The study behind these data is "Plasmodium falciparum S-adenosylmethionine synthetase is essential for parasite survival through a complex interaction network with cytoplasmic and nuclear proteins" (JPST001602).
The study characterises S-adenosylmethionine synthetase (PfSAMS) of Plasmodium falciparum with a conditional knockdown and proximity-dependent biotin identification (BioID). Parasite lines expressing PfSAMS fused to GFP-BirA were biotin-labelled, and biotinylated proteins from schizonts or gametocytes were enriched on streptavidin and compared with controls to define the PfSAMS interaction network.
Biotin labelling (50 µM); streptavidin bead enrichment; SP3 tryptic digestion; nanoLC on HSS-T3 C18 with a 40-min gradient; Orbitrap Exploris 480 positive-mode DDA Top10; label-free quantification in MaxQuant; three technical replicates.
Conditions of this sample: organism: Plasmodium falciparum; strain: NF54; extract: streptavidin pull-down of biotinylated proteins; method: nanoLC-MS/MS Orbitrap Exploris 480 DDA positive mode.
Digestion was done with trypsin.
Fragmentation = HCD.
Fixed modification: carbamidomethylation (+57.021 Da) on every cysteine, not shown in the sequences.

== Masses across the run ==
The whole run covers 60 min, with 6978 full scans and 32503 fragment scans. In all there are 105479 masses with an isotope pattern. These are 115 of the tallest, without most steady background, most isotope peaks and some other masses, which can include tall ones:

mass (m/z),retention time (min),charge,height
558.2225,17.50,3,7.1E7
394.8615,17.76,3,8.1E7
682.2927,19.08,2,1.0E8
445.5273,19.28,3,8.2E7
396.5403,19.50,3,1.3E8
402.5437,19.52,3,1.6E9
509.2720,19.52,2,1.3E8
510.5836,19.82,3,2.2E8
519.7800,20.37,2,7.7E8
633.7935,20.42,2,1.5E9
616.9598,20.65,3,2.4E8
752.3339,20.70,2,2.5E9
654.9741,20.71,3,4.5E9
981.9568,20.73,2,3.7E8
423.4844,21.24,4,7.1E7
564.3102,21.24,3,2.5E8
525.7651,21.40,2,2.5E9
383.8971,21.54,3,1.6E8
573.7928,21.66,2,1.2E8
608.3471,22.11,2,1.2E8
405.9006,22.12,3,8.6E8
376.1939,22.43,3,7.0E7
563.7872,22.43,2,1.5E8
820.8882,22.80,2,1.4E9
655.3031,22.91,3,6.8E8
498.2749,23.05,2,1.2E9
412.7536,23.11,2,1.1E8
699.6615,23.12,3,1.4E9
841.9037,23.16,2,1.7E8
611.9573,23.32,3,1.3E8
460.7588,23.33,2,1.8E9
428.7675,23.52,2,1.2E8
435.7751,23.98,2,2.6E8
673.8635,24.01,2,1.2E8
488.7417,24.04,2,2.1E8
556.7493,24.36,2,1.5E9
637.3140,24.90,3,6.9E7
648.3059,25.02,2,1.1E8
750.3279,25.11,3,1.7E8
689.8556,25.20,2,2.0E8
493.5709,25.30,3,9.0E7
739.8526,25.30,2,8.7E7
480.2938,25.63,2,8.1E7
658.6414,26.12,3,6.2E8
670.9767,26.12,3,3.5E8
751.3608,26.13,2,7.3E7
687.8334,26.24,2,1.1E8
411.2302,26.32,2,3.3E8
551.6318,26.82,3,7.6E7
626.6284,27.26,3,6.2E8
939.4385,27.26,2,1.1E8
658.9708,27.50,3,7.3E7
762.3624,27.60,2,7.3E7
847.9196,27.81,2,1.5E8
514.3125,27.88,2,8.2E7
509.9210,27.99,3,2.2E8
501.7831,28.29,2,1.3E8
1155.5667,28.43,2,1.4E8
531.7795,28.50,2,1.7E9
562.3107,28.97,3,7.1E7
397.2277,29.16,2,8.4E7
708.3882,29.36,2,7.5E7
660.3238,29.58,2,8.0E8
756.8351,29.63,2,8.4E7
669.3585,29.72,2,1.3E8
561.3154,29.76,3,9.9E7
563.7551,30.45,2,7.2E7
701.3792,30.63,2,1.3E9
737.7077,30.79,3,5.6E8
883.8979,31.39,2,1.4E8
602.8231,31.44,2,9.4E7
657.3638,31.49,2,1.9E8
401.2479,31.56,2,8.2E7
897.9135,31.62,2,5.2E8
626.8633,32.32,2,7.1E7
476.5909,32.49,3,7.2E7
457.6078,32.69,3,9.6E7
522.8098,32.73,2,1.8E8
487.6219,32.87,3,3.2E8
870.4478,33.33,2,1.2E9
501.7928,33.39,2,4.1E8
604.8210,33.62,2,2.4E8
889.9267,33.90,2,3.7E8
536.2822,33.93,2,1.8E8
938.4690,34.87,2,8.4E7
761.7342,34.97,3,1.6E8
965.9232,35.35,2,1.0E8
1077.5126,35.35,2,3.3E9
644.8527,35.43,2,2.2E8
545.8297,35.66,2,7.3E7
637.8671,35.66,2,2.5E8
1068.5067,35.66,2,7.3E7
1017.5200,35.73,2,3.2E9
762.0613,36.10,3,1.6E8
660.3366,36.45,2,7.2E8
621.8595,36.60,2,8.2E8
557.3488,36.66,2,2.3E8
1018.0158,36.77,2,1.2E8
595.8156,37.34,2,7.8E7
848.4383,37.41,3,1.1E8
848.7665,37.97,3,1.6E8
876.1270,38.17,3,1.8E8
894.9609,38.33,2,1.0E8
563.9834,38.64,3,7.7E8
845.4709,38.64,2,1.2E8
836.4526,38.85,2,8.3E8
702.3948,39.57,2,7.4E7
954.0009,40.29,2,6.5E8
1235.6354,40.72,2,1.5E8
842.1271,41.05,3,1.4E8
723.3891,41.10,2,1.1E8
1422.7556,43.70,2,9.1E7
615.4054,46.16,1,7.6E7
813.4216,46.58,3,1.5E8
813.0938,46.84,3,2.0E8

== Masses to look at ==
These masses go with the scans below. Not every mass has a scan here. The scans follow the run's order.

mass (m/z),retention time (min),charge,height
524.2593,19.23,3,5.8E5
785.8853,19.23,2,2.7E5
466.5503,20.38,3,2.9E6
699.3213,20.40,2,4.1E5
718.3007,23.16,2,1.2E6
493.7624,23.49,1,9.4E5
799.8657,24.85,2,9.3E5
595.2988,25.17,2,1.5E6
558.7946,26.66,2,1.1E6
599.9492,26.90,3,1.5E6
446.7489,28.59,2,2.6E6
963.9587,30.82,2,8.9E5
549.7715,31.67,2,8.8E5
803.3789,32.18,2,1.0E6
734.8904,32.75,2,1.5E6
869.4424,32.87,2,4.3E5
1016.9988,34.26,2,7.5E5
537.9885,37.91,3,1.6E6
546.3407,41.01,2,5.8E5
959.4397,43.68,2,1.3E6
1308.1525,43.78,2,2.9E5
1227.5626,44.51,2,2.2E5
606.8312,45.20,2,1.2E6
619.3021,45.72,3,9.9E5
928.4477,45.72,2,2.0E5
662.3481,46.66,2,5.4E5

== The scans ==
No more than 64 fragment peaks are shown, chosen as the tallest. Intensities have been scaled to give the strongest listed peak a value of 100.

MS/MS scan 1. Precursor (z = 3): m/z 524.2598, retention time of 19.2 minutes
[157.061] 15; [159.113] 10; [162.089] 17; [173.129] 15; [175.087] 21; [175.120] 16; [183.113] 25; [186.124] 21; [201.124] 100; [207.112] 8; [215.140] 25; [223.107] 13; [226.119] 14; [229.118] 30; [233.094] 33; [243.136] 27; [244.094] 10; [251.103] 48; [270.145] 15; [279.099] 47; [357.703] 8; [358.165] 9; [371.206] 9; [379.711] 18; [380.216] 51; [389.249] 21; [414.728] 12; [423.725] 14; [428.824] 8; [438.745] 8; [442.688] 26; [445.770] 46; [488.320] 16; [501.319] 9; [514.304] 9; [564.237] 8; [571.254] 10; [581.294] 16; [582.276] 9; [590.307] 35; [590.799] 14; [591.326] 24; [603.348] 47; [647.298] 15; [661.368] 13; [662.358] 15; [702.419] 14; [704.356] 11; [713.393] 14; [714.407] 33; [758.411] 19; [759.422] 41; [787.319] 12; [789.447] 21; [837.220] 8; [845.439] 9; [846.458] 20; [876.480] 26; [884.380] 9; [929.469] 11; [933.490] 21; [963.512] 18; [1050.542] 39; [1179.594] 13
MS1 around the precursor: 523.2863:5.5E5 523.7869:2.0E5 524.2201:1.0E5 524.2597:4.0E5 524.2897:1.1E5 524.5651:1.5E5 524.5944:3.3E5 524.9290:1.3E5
Proposed peptides:
  YDLESSSSVDVNKK | high, 99%
Explained peaks:
251.103	a2+
279.099	b2+
389.249	y3+
438.745	y8++
488.320	y4+
581.294	y11-H2O++
590.307	y11++
603.348	y5+
702.419	y6+
704.356	y13++
789.447	y7+
876.480	y8+
963.512	y9+
1050.542	y10+
1179.594	y11+

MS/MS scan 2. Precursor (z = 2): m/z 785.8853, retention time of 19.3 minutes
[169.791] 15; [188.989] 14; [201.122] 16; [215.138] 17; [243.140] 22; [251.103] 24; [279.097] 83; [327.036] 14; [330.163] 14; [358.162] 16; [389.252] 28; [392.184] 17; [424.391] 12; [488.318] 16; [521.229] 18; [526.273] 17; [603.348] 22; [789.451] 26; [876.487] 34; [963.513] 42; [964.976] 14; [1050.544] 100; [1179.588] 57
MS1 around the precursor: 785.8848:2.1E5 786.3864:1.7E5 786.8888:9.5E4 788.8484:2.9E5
The same neutral mass as scan 1, in a different charge state and at about the same time. Recurring here: scan 1's y3+, y4+, y5+, y7+, y8+, y9+, y10+ and y11+.
Proposed peptides:
  YDLESSSSVDVNKK | high, 99%
Explained peaks:
251.103	a2+
279.097	b2+
358.162	internal DLE
389.252	y3+
392.184	b3+
488.318	y4+
521.229	b4+
603.348	y5+
789.451	y7+
876.487	y8+
963.513	y9+
1050.544	y10+
1179.588	y11+

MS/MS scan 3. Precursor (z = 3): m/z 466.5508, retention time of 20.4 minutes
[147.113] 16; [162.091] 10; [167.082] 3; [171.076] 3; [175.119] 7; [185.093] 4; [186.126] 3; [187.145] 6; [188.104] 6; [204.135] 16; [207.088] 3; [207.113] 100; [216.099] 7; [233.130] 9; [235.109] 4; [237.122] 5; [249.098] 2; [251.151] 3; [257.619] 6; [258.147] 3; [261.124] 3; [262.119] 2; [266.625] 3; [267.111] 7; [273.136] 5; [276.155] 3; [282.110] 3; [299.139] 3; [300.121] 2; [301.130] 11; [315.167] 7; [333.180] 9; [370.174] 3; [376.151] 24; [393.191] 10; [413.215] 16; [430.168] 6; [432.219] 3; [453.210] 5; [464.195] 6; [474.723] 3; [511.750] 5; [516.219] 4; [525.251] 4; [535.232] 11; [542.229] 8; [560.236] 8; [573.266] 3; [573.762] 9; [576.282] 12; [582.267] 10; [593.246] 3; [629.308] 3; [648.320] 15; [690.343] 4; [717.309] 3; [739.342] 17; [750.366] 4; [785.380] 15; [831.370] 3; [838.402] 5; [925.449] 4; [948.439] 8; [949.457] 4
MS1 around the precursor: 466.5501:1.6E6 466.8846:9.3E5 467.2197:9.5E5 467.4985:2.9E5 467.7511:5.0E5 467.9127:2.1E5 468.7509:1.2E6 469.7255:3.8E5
Proposed peptides:
  SFNTYHLSDEGK | high, 99%
Explained peaks:
147.113	y1+
186.126	y2-H2O+
188.104	internal NT-CO
204.135	y2+
207.113	a2+
216.099	internal NT
235.109	b2+
251.151	internal HL
262.119	internal FN
273.136	internal YH-CO
301.130	internal YH
315.167	y3-H2O+
333.180	y3+
393.191	y7++
453.210	internal HLSD
474.723	y8++
516.219	internal NTYH
525.251	y9++
535.232	y5+
573.266	y10-H2O++
573.762	y10-NH3++
582.267	y10++
648.320	y6+
785.380	y7+
948.439	y8+

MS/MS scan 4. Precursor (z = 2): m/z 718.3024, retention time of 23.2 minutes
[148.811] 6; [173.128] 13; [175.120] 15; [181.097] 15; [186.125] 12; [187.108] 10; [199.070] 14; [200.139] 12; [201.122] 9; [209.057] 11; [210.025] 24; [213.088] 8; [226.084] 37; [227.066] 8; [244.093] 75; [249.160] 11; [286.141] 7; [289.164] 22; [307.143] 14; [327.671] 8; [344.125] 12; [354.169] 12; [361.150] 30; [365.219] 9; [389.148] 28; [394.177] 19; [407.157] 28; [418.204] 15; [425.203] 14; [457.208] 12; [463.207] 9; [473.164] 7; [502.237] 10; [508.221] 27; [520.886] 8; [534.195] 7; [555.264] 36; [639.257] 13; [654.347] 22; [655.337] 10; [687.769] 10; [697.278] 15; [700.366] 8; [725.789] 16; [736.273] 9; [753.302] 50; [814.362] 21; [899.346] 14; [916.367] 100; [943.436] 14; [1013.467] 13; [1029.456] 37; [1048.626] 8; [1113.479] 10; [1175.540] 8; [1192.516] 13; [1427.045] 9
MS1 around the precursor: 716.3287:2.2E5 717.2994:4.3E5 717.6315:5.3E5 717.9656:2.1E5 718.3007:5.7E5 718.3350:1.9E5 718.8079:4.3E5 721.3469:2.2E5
Proposed peptides:
  ENYLYNMNSCK | high, 99%
Explained peaks:
226.084	b2-H2O+
227.066	b2-NH3+
244.093	b2+
307.143	y2+
389.148	b3-H2O+
394.177	y3+
407.157	b3+
502.237	b4-H2O+
508.221	y4+
639.257	y5+
736.273	y6-NH3+
753.302	y6+
899.346	y7-NH3+
916.367	y7+
1029.456	y8+
1192.516	y9+

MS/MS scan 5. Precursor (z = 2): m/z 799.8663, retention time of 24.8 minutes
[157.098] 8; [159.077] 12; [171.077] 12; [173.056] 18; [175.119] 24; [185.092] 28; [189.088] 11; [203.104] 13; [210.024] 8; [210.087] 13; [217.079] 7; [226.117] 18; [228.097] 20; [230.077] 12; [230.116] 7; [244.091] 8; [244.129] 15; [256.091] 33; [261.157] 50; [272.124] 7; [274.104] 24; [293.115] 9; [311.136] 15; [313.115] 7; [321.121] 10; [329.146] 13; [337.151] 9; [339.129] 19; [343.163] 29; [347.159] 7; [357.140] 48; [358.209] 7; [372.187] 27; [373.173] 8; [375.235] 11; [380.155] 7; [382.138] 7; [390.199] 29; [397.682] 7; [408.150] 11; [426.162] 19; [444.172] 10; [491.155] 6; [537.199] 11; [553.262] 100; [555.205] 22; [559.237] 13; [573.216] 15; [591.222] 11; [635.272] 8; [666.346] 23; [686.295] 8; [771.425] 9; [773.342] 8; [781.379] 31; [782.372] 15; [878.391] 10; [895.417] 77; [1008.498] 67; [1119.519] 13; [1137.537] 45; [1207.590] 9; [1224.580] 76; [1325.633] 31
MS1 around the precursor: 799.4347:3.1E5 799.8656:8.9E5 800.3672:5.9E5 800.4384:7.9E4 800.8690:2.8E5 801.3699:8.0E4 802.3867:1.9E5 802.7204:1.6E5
Proposed peptides:
  N[Deamidated]GTTSEINDIYENK | high, 99%
Explained peaks:
159.077	internal GT
171.077	internal TS-H2O
173.056	b2+
185.092	internal TT-H2O
189.088	internal TS
203.104	internal TT
230.077	internal ND
244.091	internal EN
244.129	y2-NH3+
256.091	b3-H2O+
261.157	y2+
274.104	b3+
293.115	internal YE
343.163	internal IND
347.159	internal GTTS
357.140	b4-H2O+
372.187	y3-H2O+
373.173	y3-NH3+
390.199	y3+
444.172	b5-H2O+
553.262	y4+
573.216	b6-H2O+
591.222	b6+
666.346	y5+
686.295	b7-H2O+
781.379	y6+
878.391	y7-NH3+
895.417	y7+
1008.498	y8+
1119.519	y9-H2O+
1137.537	y9+
1224.580	y10+
1325.633	y11+

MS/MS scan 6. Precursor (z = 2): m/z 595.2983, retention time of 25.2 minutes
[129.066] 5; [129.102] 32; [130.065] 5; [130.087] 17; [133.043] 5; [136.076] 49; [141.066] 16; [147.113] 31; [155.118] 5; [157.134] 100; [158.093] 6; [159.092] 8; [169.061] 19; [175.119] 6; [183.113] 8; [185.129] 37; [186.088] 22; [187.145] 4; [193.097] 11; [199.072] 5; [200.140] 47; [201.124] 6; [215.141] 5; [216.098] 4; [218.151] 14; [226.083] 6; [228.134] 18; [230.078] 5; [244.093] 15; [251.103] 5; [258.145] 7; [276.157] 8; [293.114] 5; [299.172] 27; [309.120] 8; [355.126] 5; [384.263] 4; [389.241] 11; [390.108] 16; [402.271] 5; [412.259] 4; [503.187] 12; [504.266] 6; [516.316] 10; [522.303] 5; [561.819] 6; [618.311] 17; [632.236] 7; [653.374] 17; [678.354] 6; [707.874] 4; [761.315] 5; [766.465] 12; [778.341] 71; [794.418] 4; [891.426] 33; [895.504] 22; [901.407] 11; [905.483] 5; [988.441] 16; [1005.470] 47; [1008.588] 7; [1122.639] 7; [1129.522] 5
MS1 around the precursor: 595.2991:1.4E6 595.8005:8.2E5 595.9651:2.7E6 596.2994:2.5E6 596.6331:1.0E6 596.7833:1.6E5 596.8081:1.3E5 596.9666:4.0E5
Proposed peptides:
  ALNICNDLEK | high, 99%
Explained peaks:
129.102	y1-H2O+
130.087	y1-NH3+
133.043	Imm-C(cam)
147.113	y1+
157.134	a2+
185.129	b2+
200.140	internal LN-CO
228.134	internal LN
230.078	internal ND
258.145	y2-H2O+
276.157	y2+
299.172	b3+
384.263	a4+
389.241	y3+
390.108	internal CND
412.259	b4+
504.266	y4+
618.311	y5+
761.315	y6-NH3+
778.341	y6+
891.426	y7+
988.441	y8-NH3+
1005.470	y8+
Likely also present: ANEGYENIELHNALAK, charge 3, m/z 595.97; its peaks: b2+ 186.088, y2+ 218.151, y4+ 402.271, y5+ 516.316, y6+ 653.374, y8+ 895.504, y9+ 1008.588

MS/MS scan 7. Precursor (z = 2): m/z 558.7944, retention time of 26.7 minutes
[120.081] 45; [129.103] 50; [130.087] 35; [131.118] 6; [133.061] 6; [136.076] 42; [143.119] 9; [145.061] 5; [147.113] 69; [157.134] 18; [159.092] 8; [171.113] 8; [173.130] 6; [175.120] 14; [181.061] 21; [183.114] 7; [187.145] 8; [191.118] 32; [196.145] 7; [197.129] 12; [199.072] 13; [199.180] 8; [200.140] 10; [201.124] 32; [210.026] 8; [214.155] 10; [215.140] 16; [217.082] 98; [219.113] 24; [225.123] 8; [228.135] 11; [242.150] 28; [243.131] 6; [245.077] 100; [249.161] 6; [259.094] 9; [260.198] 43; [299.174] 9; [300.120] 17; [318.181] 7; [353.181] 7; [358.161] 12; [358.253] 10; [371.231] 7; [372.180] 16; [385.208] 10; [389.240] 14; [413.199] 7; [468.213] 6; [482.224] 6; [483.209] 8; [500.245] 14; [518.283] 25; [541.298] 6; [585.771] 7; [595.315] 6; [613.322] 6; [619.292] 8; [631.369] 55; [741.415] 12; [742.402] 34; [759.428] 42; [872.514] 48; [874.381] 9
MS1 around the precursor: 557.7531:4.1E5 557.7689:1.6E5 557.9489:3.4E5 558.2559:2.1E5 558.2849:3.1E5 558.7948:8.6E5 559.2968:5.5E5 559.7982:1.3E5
Proposed peptides:
  DELQIEEIK | high, 99%
Explained peaks:
129.103	y1-H2O+
130.087	y1-NH3+
147.113	y1+
214.155	internal LQ-CO
217.082	a2+
242.150	internal LQ
245.077	b2+
259.094	internal EE
260.198	y2+
358.161	b3+
371.231	y3-H2O+
372.180	internal IEE
389.240	y3+
468.213	b4-H2O+
518.283	y4+
631.369	y5+
741.415	y6-H2O+
742.402	y6-NH3+
759.428	y6+
872.514	y7+

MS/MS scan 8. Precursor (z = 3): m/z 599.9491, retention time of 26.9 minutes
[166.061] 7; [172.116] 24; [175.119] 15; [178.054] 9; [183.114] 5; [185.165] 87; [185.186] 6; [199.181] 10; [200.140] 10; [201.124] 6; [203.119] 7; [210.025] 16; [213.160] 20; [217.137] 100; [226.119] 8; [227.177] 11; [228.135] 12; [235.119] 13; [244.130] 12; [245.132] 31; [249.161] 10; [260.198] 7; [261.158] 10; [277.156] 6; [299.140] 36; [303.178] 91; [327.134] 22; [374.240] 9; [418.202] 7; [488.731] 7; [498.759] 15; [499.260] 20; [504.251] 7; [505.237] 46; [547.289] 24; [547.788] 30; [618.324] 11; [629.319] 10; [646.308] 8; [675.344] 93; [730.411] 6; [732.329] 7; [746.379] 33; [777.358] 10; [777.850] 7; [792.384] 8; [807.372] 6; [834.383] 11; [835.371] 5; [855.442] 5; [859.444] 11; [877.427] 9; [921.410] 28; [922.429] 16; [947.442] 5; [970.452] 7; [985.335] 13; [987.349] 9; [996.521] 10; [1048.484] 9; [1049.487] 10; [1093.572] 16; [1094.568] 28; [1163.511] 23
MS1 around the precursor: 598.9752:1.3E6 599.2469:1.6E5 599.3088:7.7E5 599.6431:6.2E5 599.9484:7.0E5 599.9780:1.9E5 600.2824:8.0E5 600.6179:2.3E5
Proposed peptides:
  MLFDKN[Deamidated]GNMAGISDQR | high, 98%
Explained peaks:
175.119	y1+
183.114	internal IS-H2O
201.124	internal IS
217.137	a2+
244.130	internal DK
245.132	b2+
261.158	internal LF
303.178	y2+
418.202	y3+
505.237	y4+
618.324	y5+
646.308	y12++
675.344	y6+
746.379	y7+
777.358	y14++
807.372	b7+
877.427	y8+
921.410	b8+
1048.484	y10+
1049.487	y10+ M+1
1163.511	y11+

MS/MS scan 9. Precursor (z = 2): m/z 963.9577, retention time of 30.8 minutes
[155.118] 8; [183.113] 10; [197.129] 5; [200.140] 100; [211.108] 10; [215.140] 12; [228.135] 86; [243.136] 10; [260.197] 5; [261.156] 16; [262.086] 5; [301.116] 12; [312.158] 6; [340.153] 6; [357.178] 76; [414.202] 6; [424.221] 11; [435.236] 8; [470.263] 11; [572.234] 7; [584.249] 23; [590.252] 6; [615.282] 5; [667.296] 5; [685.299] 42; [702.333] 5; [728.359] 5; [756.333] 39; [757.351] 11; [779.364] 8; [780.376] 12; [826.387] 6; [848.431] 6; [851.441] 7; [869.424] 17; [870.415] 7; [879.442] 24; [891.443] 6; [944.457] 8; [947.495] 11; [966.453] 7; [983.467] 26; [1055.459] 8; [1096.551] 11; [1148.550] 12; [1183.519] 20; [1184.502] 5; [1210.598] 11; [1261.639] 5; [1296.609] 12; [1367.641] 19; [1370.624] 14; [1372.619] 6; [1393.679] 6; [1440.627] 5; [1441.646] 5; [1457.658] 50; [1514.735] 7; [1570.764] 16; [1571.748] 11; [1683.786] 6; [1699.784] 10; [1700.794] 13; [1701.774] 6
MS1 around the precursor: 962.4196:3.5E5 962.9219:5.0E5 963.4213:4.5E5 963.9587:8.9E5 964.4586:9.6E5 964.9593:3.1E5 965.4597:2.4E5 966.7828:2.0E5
Proposed peptides:
  NIEISCNLNLATCYNK | high, 99%
Explained peaks:
200.140	a2+
211.108	b2-NH3+
215.140	internal IE-CO
228.135	b2+
243.136	internal IE
261.156	y2+
262.086	internal TC
340.153	b3-NH3+
357.178	b3+
424.221	y3+
470.263	b4+
584.249	y4+
667.296	y5-H2O+
685.299	y5+
756.333	y6+
869.424	y7+
944.457	b8+
983.467	y8+
1096.551	y9+
1210.598	y10+
1370.624	y11+
1440.627	y12-NH3+
1457.658	y12+
1699.784	y14+
1700.794	y14+ M+1

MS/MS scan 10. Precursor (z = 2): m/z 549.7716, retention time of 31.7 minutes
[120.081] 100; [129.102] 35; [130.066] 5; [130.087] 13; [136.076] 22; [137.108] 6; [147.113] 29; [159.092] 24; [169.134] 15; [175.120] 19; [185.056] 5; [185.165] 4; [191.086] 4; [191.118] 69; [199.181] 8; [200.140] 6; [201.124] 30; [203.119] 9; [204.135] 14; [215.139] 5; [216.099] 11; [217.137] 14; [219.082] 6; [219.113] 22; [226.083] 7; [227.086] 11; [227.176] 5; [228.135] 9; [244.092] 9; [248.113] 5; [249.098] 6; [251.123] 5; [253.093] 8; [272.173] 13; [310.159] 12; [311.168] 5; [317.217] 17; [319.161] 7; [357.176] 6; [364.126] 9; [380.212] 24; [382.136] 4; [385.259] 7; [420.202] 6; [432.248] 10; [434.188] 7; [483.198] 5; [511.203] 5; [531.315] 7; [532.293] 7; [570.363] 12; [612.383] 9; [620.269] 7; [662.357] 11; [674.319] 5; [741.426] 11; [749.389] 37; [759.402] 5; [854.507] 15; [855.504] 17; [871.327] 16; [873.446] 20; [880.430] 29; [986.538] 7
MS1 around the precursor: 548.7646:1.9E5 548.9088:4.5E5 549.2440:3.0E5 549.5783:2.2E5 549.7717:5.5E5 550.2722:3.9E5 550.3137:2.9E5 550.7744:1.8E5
Proposed peptides:
  AFMSMVDGIK | high, 99%
Explained peaks:
120.081	Imm-F
129.102	y1-H2O+
130.087	y1-NH3+
147.113	y1+
191.118	a2+
219.113	b2+
317.217	y3+
432.248	y4+
531.315	y5+
662.357	y6+
749.389	y7+
880.430	y8+
Likely also present: NELENLIPR, charge 2, m/z 549.30; its peaks: y1+ 175.120, b2+ 244.092, y2+ 272.173, b3+ 357.176, y3+ 385.259, y5+ 612.383, y6+ 741.426, y7+ 854.507

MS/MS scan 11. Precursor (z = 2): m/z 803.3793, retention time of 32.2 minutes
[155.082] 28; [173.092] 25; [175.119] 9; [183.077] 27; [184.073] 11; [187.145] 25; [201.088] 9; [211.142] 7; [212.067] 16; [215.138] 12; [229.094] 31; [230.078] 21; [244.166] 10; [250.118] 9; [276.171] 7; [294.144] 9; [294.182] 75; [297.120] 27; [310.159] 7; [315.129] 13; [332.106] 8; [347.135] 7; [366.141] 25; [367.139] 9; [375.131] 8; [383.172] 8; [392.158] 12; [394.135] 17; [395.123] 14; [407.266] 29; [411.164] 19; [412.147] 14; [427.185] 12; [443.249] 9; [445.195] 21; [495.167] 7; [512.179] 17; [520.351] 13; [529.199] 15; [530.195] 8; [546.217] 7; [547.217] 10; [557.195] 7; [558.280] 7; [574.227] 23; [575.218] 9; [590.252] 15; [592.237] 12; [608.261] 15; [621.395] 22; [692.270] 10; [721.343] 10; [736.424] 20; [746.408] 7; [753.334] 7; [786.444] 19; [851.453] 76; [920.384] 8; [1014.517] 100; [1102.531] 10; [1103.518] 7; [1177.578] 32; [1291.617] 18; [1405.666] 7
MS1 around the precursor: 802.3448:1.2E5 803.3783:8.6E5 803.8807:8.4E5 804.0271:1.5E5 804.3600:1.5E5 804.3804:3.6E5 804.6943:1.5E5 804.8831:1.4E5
Proposed peptides:
  EANNYYDDTLIFK | high, 99%
Explained peaks:
173.092	a2+
183.077	b2-H2O+
187.145	internal TL-CO
201.088	b2+
215.138	internal TL
229.094	internal NN
276.171	y2-H2O+
294.182	y2+
297.120	b3-H2O+
315.129	b3+
392.158	internal NNY
407.266	y3+
411.164	b4-H2O+
412.147	b4-NH3+
443.249	internal DTLI
445.195	internal DDTL
520.351	y4+
574.227	b5-H2O+
592.237	b5+
621.395	y5+
736.424	y6+
851.453	y7+
1014.517	y8+
1177.578	y9+
1291.617	y10+
1405.666	y11+

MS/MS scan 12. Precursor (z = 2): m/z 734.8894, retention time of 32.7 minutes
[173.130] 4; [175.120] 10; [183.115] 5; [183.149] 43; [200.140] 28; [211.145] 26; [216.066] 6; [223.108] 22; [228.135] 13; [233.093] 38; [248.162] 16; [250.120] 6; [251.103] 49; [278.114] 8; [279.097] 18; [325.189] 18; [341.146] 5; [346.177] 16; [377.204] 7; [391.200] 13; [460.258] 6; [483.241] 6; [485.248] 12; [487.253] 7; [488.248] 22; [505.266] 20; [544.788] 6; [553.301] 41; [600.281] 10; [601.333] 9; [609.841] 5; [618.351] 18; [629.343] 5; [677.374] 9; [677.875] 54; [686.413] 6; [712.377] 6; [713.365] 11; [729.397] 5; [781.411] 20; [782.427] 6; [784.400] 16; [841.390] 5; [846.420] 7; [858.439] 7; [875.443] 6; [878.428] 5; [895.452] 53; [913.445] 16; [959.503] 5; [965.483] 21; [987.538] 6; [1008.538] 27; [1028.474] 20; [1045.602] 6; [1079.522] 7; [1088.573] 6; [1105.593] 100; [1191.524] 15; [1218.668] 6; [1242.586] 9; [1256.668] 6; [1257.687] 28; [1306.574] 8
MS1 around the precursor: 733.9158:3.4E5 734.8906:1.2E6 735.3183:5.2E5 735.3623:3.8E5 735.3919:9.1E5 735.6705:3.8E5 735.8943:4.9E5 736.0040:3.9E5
Proposed peptides:
  YSLPLNYIQETK | high, 99%
Explained peaks:
183.149	internal LP-CO
200.140	internal LN-CO
211.145	internal LP
223.108	a2+
228.135	internal LN
233.093	b2-H2O+
248.162	y2+
250.120	internal NY-CO
251.103	b2+
278.114	internal NY
325.189	internal PLN
346.177	b3-H2O+
377.204	y3+
391.200	internal LNY
487.253	y4-H2O+
488.248	internal PLNY
505.266	y4+
544.788	y9-NH3++
553.301	y9++
601.333	y10-NH3++
609.841	y10++
618.351	y5+
729.397	internal PLNYIQ
781.411	y6+
878.428	y7-NH3+
895.452	y7+
1008.538	y8+
1088.573	y9-NH3+
1105.593	y9+
1218.668	y10+
Likely also present: YDYDEAIDYFR, charge 2, m/z 735.32; its peaks: y1+ 175.120, b2+ 279.097, y3+ 485.248, y4+ 600.281, y5+ 713.365, y6+ 784.400, y7+ 913.445, y8+ 1028.474

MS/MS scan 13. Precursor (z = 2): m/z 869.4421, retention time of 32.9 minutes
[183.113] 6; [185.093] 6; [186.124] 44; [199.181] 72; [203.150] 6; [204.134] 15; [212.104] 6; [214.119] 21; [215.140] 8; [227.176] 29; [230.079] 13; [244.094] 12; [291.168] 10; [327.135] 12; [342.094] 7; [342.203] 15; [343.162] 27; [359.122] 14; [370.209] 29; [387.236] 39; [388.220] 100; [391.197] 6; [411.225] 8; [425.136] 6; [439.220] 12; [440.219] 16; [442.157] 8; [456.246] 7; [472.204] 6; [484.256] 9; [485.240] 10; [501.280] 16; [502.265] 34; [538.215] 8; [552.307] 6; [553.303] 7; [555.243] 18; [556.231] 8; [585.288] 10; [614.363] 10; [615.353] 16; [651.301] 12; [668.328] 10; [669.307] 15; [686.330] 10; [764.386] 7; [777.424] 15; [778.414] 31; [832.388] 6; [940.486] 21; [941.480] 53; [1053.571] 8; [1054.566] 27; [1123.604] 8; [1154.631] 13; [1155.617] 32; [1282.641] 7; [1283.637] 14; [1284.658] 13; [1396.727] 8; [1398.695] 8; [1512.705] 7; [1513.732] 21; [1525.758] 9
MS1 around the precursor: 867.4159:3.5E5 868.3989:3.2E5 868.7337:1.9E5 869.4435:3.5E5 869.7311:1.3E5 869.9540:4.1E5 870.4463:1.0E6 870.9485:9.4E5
Proposed peptides:
  NVEICSQELLLYEK | fairly high, 90%
Explained peaks:
186.124	a2+
214.119	b2+
343.162	b3+
439.220	y3+
456.246	b4+
552.307	y4+
1282.641	y10+

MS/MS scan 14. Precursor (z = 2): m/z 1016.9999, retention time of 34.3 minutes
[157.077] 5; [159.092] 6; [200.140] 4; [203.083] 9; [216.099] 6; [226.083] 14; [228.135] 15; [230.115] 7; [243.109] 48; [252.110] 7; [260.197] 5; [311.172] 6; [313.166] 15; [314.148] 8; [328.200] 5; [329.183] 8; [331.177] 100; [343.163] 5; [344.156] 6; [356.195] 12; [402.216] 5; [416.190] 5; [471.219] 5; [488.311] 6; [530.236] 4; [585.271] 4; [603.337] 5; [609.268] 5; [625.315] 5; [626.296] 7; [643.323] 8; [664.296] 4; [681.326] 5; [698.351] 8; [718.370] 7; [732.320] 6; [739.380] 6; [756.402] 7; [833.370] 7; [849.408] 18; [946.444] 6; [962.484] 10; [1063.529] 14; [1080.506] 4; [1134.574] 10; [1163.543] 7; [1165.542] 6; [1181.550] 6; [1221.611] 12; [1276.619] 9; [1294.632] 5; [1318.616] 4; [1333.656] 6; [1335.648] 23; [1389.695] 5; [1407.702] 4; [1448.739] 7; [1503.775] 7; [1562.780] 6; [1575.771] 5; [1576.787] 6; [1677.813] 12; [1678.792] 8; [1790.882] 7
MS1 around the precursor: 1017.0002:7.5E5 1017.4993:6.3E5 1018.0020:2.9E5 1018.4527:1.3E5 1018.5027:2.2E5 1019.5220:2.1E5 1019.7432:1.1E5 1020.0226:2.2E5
Proposed peptides:
  NQIDNLNSATIMDDDLIK | high, 99%
Explained peaks:
200.140	internal NL-CO
226.083	b2-NH3+
228.135	internal NL
243.109	b2+
260.197	y2+
328.200	a3+
343.163	internal IDN
356.195	b3+
471.219	b4+
488.311	y4+
585.271	b5+
603.337	y5+
681.326	b6-NH3+
698.351	b6+
718.370	y6+
849.408	y7+
962.484	y8+
1063.529	y9+
1134.574	y10+
1221.611	y11+
1318.616	y12-NH3+
1335.648	y12+
1448.739	y13+
1562.780	y14+
1677.813	y15+
1790.882	y16+

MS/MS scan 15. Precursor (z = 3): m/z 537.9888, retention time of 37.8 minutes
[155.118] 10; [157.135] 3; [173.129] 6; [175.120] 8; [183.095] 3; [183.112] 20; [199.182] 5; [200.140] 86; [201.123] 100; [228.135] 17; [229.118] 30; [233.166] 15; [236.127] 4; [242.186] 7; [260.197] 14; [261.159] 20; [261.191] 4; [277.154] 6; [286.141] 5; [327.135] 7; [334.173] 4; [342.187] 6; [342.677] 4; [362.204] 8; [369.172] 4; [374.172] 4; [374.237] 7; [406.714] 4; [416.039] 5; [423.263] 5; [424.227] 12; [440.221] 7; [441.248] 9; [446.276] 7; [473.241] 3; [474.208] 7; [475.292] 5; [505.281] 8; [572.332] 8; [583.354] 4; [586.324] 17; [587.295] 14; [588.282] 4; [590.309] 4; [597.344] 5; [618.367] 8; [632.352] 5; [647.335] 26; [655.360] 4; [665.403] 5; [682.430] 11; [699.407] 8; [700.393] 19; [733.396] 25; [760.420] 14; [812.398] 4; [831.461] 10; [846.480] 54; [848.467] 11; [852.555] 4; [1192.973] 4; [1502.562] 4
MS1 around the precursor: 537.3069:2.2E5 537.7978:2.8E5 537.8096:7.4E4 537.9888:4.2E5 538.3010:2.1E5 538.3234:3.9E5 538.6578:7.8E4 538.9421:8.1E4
Proposed peptides:
  LKPPFVVALGDLTNK | high, 99%
Explained peaks:
242.186	b2+
261.159	y2+
362.204	y3+
475.292	y4+
583.354	b5+
590.309	y5+
647.335	y6+
665.403	b6-NH3+
682.430	b6+
760.420	y7+
831.461	y8+
Likely also present: NILDIMNIK, charge 2, m/z 537.31; its peaks: b2+ 228.135, y2+ 260.197, y3+ 374.237, y4+ 505.281, y5+ 618.367, y6+ 733.396, y7+ 846.480

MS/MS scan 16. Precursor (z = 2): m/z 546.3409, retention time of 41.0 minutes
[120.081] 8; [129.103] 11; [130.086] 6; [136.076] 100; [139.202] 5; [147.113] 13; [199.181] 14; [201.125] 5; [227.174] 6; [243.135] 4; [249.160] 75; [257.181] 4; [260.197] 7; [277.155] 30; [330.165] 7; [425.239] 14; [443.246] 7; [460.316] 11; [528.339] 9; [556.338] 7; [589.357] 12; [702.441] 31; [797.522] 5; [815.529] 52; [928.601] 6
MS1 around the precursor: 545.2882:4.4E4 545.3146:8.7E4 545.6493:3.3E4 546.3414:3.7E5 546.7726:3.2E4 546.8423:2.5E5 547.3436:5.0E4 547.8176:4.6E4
Proposed peptides:
  YLILESILK | high, 99%
Explained peaks:
129.103	y1-H2O+
130.086	y1-NH3+
136.076	Imm-Y
147.113	y1+
199.181	internal LI-CO
201.125	internal SI
227.174	internal LI
243.135	internal LE
249.160	a2+
260.197	y2+
277.155	b2+
330.165	internal LES
460.316	y4+
589.357	y5+
702.441	y6+
797.522	y7-H2O+
815.529	y7+
928.601	y8+

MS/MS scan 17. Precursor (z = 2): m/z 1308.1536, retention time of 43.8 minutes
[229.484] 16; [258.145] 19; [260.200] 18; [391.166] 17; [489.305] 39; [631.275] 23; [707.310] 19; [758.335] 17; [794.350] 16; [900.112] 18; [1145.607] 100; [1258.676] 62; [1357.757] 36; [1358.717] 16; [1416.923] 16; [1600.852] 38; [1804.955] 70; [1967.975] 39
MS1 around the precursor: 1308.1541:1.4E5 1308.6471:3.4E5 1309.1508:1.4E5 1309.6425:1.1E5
Proposed peptides:
  SGIFENYGFNEVIGEDELITQLK | fairly high, 90%
Explained peaks:
258.145	b3+
260.200	y2+
489.305	y4+
631.275	b6-NH3+
794.350	b7-NH3+
1145.607	y10+
1258.676	y11+
1357.757	y12+
1600.852	y14+
1804.955	y16+
1967.975	y17+

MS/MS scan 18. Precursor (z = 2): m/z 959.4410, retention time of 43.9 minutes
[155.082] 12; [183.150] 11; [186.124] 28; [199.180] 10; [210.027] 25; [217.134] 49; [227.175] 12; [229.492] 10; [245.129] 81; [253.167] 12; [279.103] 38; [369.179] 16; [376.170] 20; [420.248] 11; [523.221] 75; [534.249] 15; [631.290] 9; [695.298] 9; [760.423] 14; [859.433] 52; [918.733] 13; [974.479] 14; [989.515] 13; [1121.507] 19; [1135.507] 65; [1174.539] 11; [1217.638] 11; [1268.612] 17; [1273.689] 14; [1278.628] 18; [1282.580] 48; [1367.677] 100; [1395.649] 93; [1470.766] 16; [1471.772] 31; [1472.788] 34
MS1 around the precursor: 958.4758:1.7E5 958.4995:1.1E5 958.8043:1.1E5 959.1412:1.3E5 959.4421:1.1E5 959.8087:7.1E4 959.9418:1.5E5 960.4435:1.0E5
Proposed peptides:
  LRPYMNNMDFIPFME | fairly high, 90%
Explained peaks:
253.167	b2-NH3+
279.103	y2+
376.170	internal PFM
523.221	y4+
1135.507	b9+
1282.580	b10+
1395.649	b11+

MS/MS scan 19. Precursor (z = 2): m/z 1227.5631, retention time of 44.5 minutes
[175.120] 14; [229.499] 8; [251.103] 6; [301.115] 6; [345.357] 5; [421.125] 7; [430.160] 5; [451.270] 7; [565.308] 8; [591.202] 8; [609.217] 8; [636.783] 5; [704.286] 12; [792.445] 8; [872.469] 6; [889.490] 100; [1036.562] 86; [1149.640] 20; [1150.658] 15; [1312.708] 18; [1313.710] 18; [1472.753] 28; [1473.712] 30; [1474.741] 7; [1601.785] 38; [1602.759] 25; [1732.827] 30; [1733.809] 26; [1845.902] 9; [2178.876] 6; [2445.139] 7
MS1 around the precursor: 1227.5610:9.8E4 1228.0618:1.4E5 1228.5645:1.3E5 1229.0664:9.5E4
Proposed peptides:
  DYDGGTLMECYIFPNINYLR | high, 99%
Explained peaks:
175.120	y1+
251.103	a2+
421.125	internal MEC
451.270	y3+
565.308	y4+
591.202	b6-H2O+
609.217	b6+
704.286	b7-H2O+
792.445	y6+
872.469	y7-NH3+
889.490	y7+
1036.562	y8+
1149.640	y9+
1312.708	y10+
1313.710	y10+ M+1
1472.753	y11+
1601.785	y12+
1732.827	y13+
1845.902	y14+

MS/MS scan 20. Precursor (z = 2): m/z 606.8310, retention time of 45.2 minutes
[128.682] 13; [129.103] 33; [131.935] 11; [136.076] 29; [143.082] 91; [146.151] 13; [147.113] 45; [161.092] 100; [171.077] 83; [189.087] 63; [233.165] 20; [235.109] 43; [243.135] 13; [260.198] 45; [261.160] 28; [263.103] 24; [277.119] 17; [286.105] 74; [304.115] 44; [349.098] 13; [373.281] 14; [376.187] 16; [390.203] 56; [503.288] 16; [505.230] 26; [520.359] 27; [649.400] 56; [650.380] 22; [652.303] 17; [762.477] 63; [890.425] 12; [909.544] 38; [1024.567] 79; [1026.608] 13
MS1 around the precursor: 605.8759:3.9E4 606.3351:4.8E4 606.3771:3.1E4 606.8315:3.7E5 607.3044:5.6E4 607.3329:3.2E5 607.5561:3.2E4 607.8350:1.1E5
Proposed peptides:
  STDFLEFLLK | high, 99%
Explained peaks:
129.103	y1-H2O+
147.113	y1+
161.092	a2+
171.077	b2-H2O+
189.087	b2+
233.165	internal FL-CO
235.109	internal DF-CO
243.135	internal LE
260.198	y2+
261.160	internal FL
263.103	internal DF
277.119	internal EF
286.105	b3-H2O+
304.115	b3+
373.281	y3+
376.187	internal DFL
390.203	internal FLE
503.288	internal LEFL
505.230	internal DFLE
520.359	y4+
649.400	y5+
762.477	y6+
909.544	y7+
1024.567	y8+

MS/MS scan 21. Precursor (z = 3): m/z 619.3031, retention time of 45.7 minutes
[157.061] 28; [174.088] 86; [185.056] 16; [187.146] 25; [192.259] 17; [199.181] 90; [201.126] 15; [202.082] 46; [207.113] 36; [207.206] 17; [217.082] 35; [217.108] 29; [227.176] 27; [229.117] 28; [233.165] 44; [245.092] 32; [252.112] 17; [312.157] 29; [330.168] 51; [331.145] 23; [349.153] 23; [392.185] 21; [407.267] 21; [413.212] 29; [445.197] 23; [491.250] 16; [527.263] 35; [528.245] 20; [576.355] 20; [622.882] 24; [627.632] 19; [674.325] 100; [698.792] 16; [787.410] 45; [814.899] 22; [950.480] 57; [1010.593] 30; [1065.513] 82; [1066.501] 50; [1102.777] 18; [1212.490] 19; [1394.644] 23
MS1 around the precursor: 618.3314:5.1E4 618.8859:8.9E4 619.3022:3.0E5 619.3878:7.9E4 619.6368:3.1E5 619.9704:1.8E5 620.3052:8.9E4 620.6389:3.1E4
Proposed peptides:
  NSFLDTLDYIFNHEK | high, 99%
Explained peaks:
174.088	a2+
185.056	b2-NH3+
202.082	b2+
207.113	y3++
217.082	internal DT
229.117	internal LD
252.112	internal NH
312.157	internal LDT-H2O
330.168	internal LDT
331.145	b3-H2O+
349.153	b3+
392.185	internal LDY
413.212	y3+
445.197	internal DTLD
527.263	y4+
674.325	y5+
787.410	y6+
950.480	y7+
1065.513	y8+
1394.644	y11+

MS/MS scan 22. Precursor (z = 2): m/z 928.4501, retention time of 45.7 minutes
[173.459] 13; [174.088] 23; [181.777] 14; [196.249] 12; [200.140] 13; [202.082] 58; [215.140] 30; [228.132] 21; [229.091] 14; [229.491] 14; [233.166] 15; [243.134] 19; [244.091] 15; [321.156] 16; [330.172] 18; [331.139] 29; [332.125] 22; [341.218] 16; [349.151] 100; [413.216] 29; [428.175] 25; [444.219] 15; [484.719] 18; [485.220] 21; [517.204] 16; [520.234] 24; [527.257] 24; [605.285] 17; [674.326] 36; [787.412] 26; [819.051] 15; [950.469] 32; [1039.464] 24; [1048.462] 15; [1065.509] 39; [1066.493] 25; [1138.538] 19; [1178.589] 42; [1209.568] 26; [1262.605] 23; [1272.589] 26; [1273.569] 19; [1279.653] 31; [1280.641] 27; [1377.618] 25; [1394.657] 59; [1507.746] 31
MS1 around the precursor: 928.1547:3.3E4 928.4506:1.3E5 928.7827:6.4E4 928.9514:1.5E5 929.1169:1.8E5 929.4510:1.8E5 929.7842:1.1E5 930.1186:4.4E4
The same neutral mass as scan 21, in a different charge state and at about the same time. Recurring here: that scan's b3+, y3+, y4+, y5+, y6+, y7+, y8+ and y11+.
Proposed peptides:
  NSFLDTLDYIFNHEK | high, 99%
Explained peaks:
174.088	a2+
202.082	b2+
215.140	internal TL
321.156	a3+
331.139	b3-H2O+
332.125	b3-NH3+
349.151	b3+
413.216	y3+
444.219	b4-H2O+
527.257	y4+
674.326	y5+
787.412	y6+
950.469	y7+
1048.462	y8-NH3+
1065.509	y8+
1178.589	y9+
1262.605	y10-NH3+
1377.618	y11-NH3+
1394.657	y11+
1507.746	y12+

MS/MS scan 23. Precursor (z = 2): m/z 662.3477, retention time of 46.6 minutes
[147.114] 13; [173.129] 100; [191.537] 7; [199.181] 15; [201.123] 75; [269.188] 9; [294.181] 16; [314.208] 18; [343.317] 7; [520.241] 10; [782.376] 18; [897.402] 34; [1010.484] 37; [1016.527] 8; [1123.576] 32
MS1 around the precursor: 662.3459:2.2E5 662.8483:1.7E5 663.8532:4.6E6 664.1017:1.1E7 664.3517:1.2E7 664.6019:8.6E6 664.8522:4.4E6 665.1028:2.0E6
Proposed peptides:
  SLLLDMLEDFK | high, 99%
Explained peaks:
147.114	y1+
173.129	a2+
201.123	b2+
294.181	y2+
314.208	b3+
520.241	y4-H2O+
782.376	y6+
897.402	y7+
1010.484	y8+
1123.576	y9+

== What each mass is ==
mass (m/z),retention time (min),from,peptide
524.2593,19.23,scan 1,YDLESSSSVDVNKK
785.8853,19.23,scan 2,YDLESSSSVDVNKK
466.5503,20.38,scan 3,SFNTYHLSDEGK
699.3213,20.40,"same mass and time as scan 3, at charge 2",SFNTYHLSDEGK
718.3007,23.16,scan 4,ENYLYNMNSCK
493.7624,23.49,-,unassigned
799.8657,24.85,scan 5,N[Deamidated]GTTSEINDIYENK
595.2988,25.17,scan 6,ALNICNDLEK
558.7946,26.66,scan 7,DELQIEEIK
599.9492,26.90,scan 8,MLFDKN[Deamidated]GNMAGISDQR
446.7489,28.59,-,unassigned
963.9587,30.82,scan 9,NIEISCNLNLATCYNK
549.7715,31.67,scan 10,AFMSMVDGIK
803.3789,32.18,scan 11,EANNYYDDTLIFK
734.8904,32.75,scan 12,YSLPLNYIQETK
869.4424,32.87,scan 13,NVEICSQELLLYEK
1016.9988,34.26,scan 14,NQIDNLNSATIMDDDLIK
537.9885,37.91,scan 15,LKPPFVVALGDLTNK
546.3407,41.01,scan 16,YLILESILK
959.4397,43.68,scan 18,LRPYMNNMDFIPFME
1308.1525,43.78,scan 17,SGIFENYGFNEVIGEDELITQLK
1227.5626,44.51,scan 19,DYDGGTLMECYIFPNINYLR
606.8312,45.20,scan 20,STDFLEFLLK
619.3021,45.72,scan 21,NSFLDTLDYIFNHEK
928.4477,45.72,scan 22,NSFLDTLDYIFNHEK
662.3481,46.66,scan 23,SLLLDMLEDFK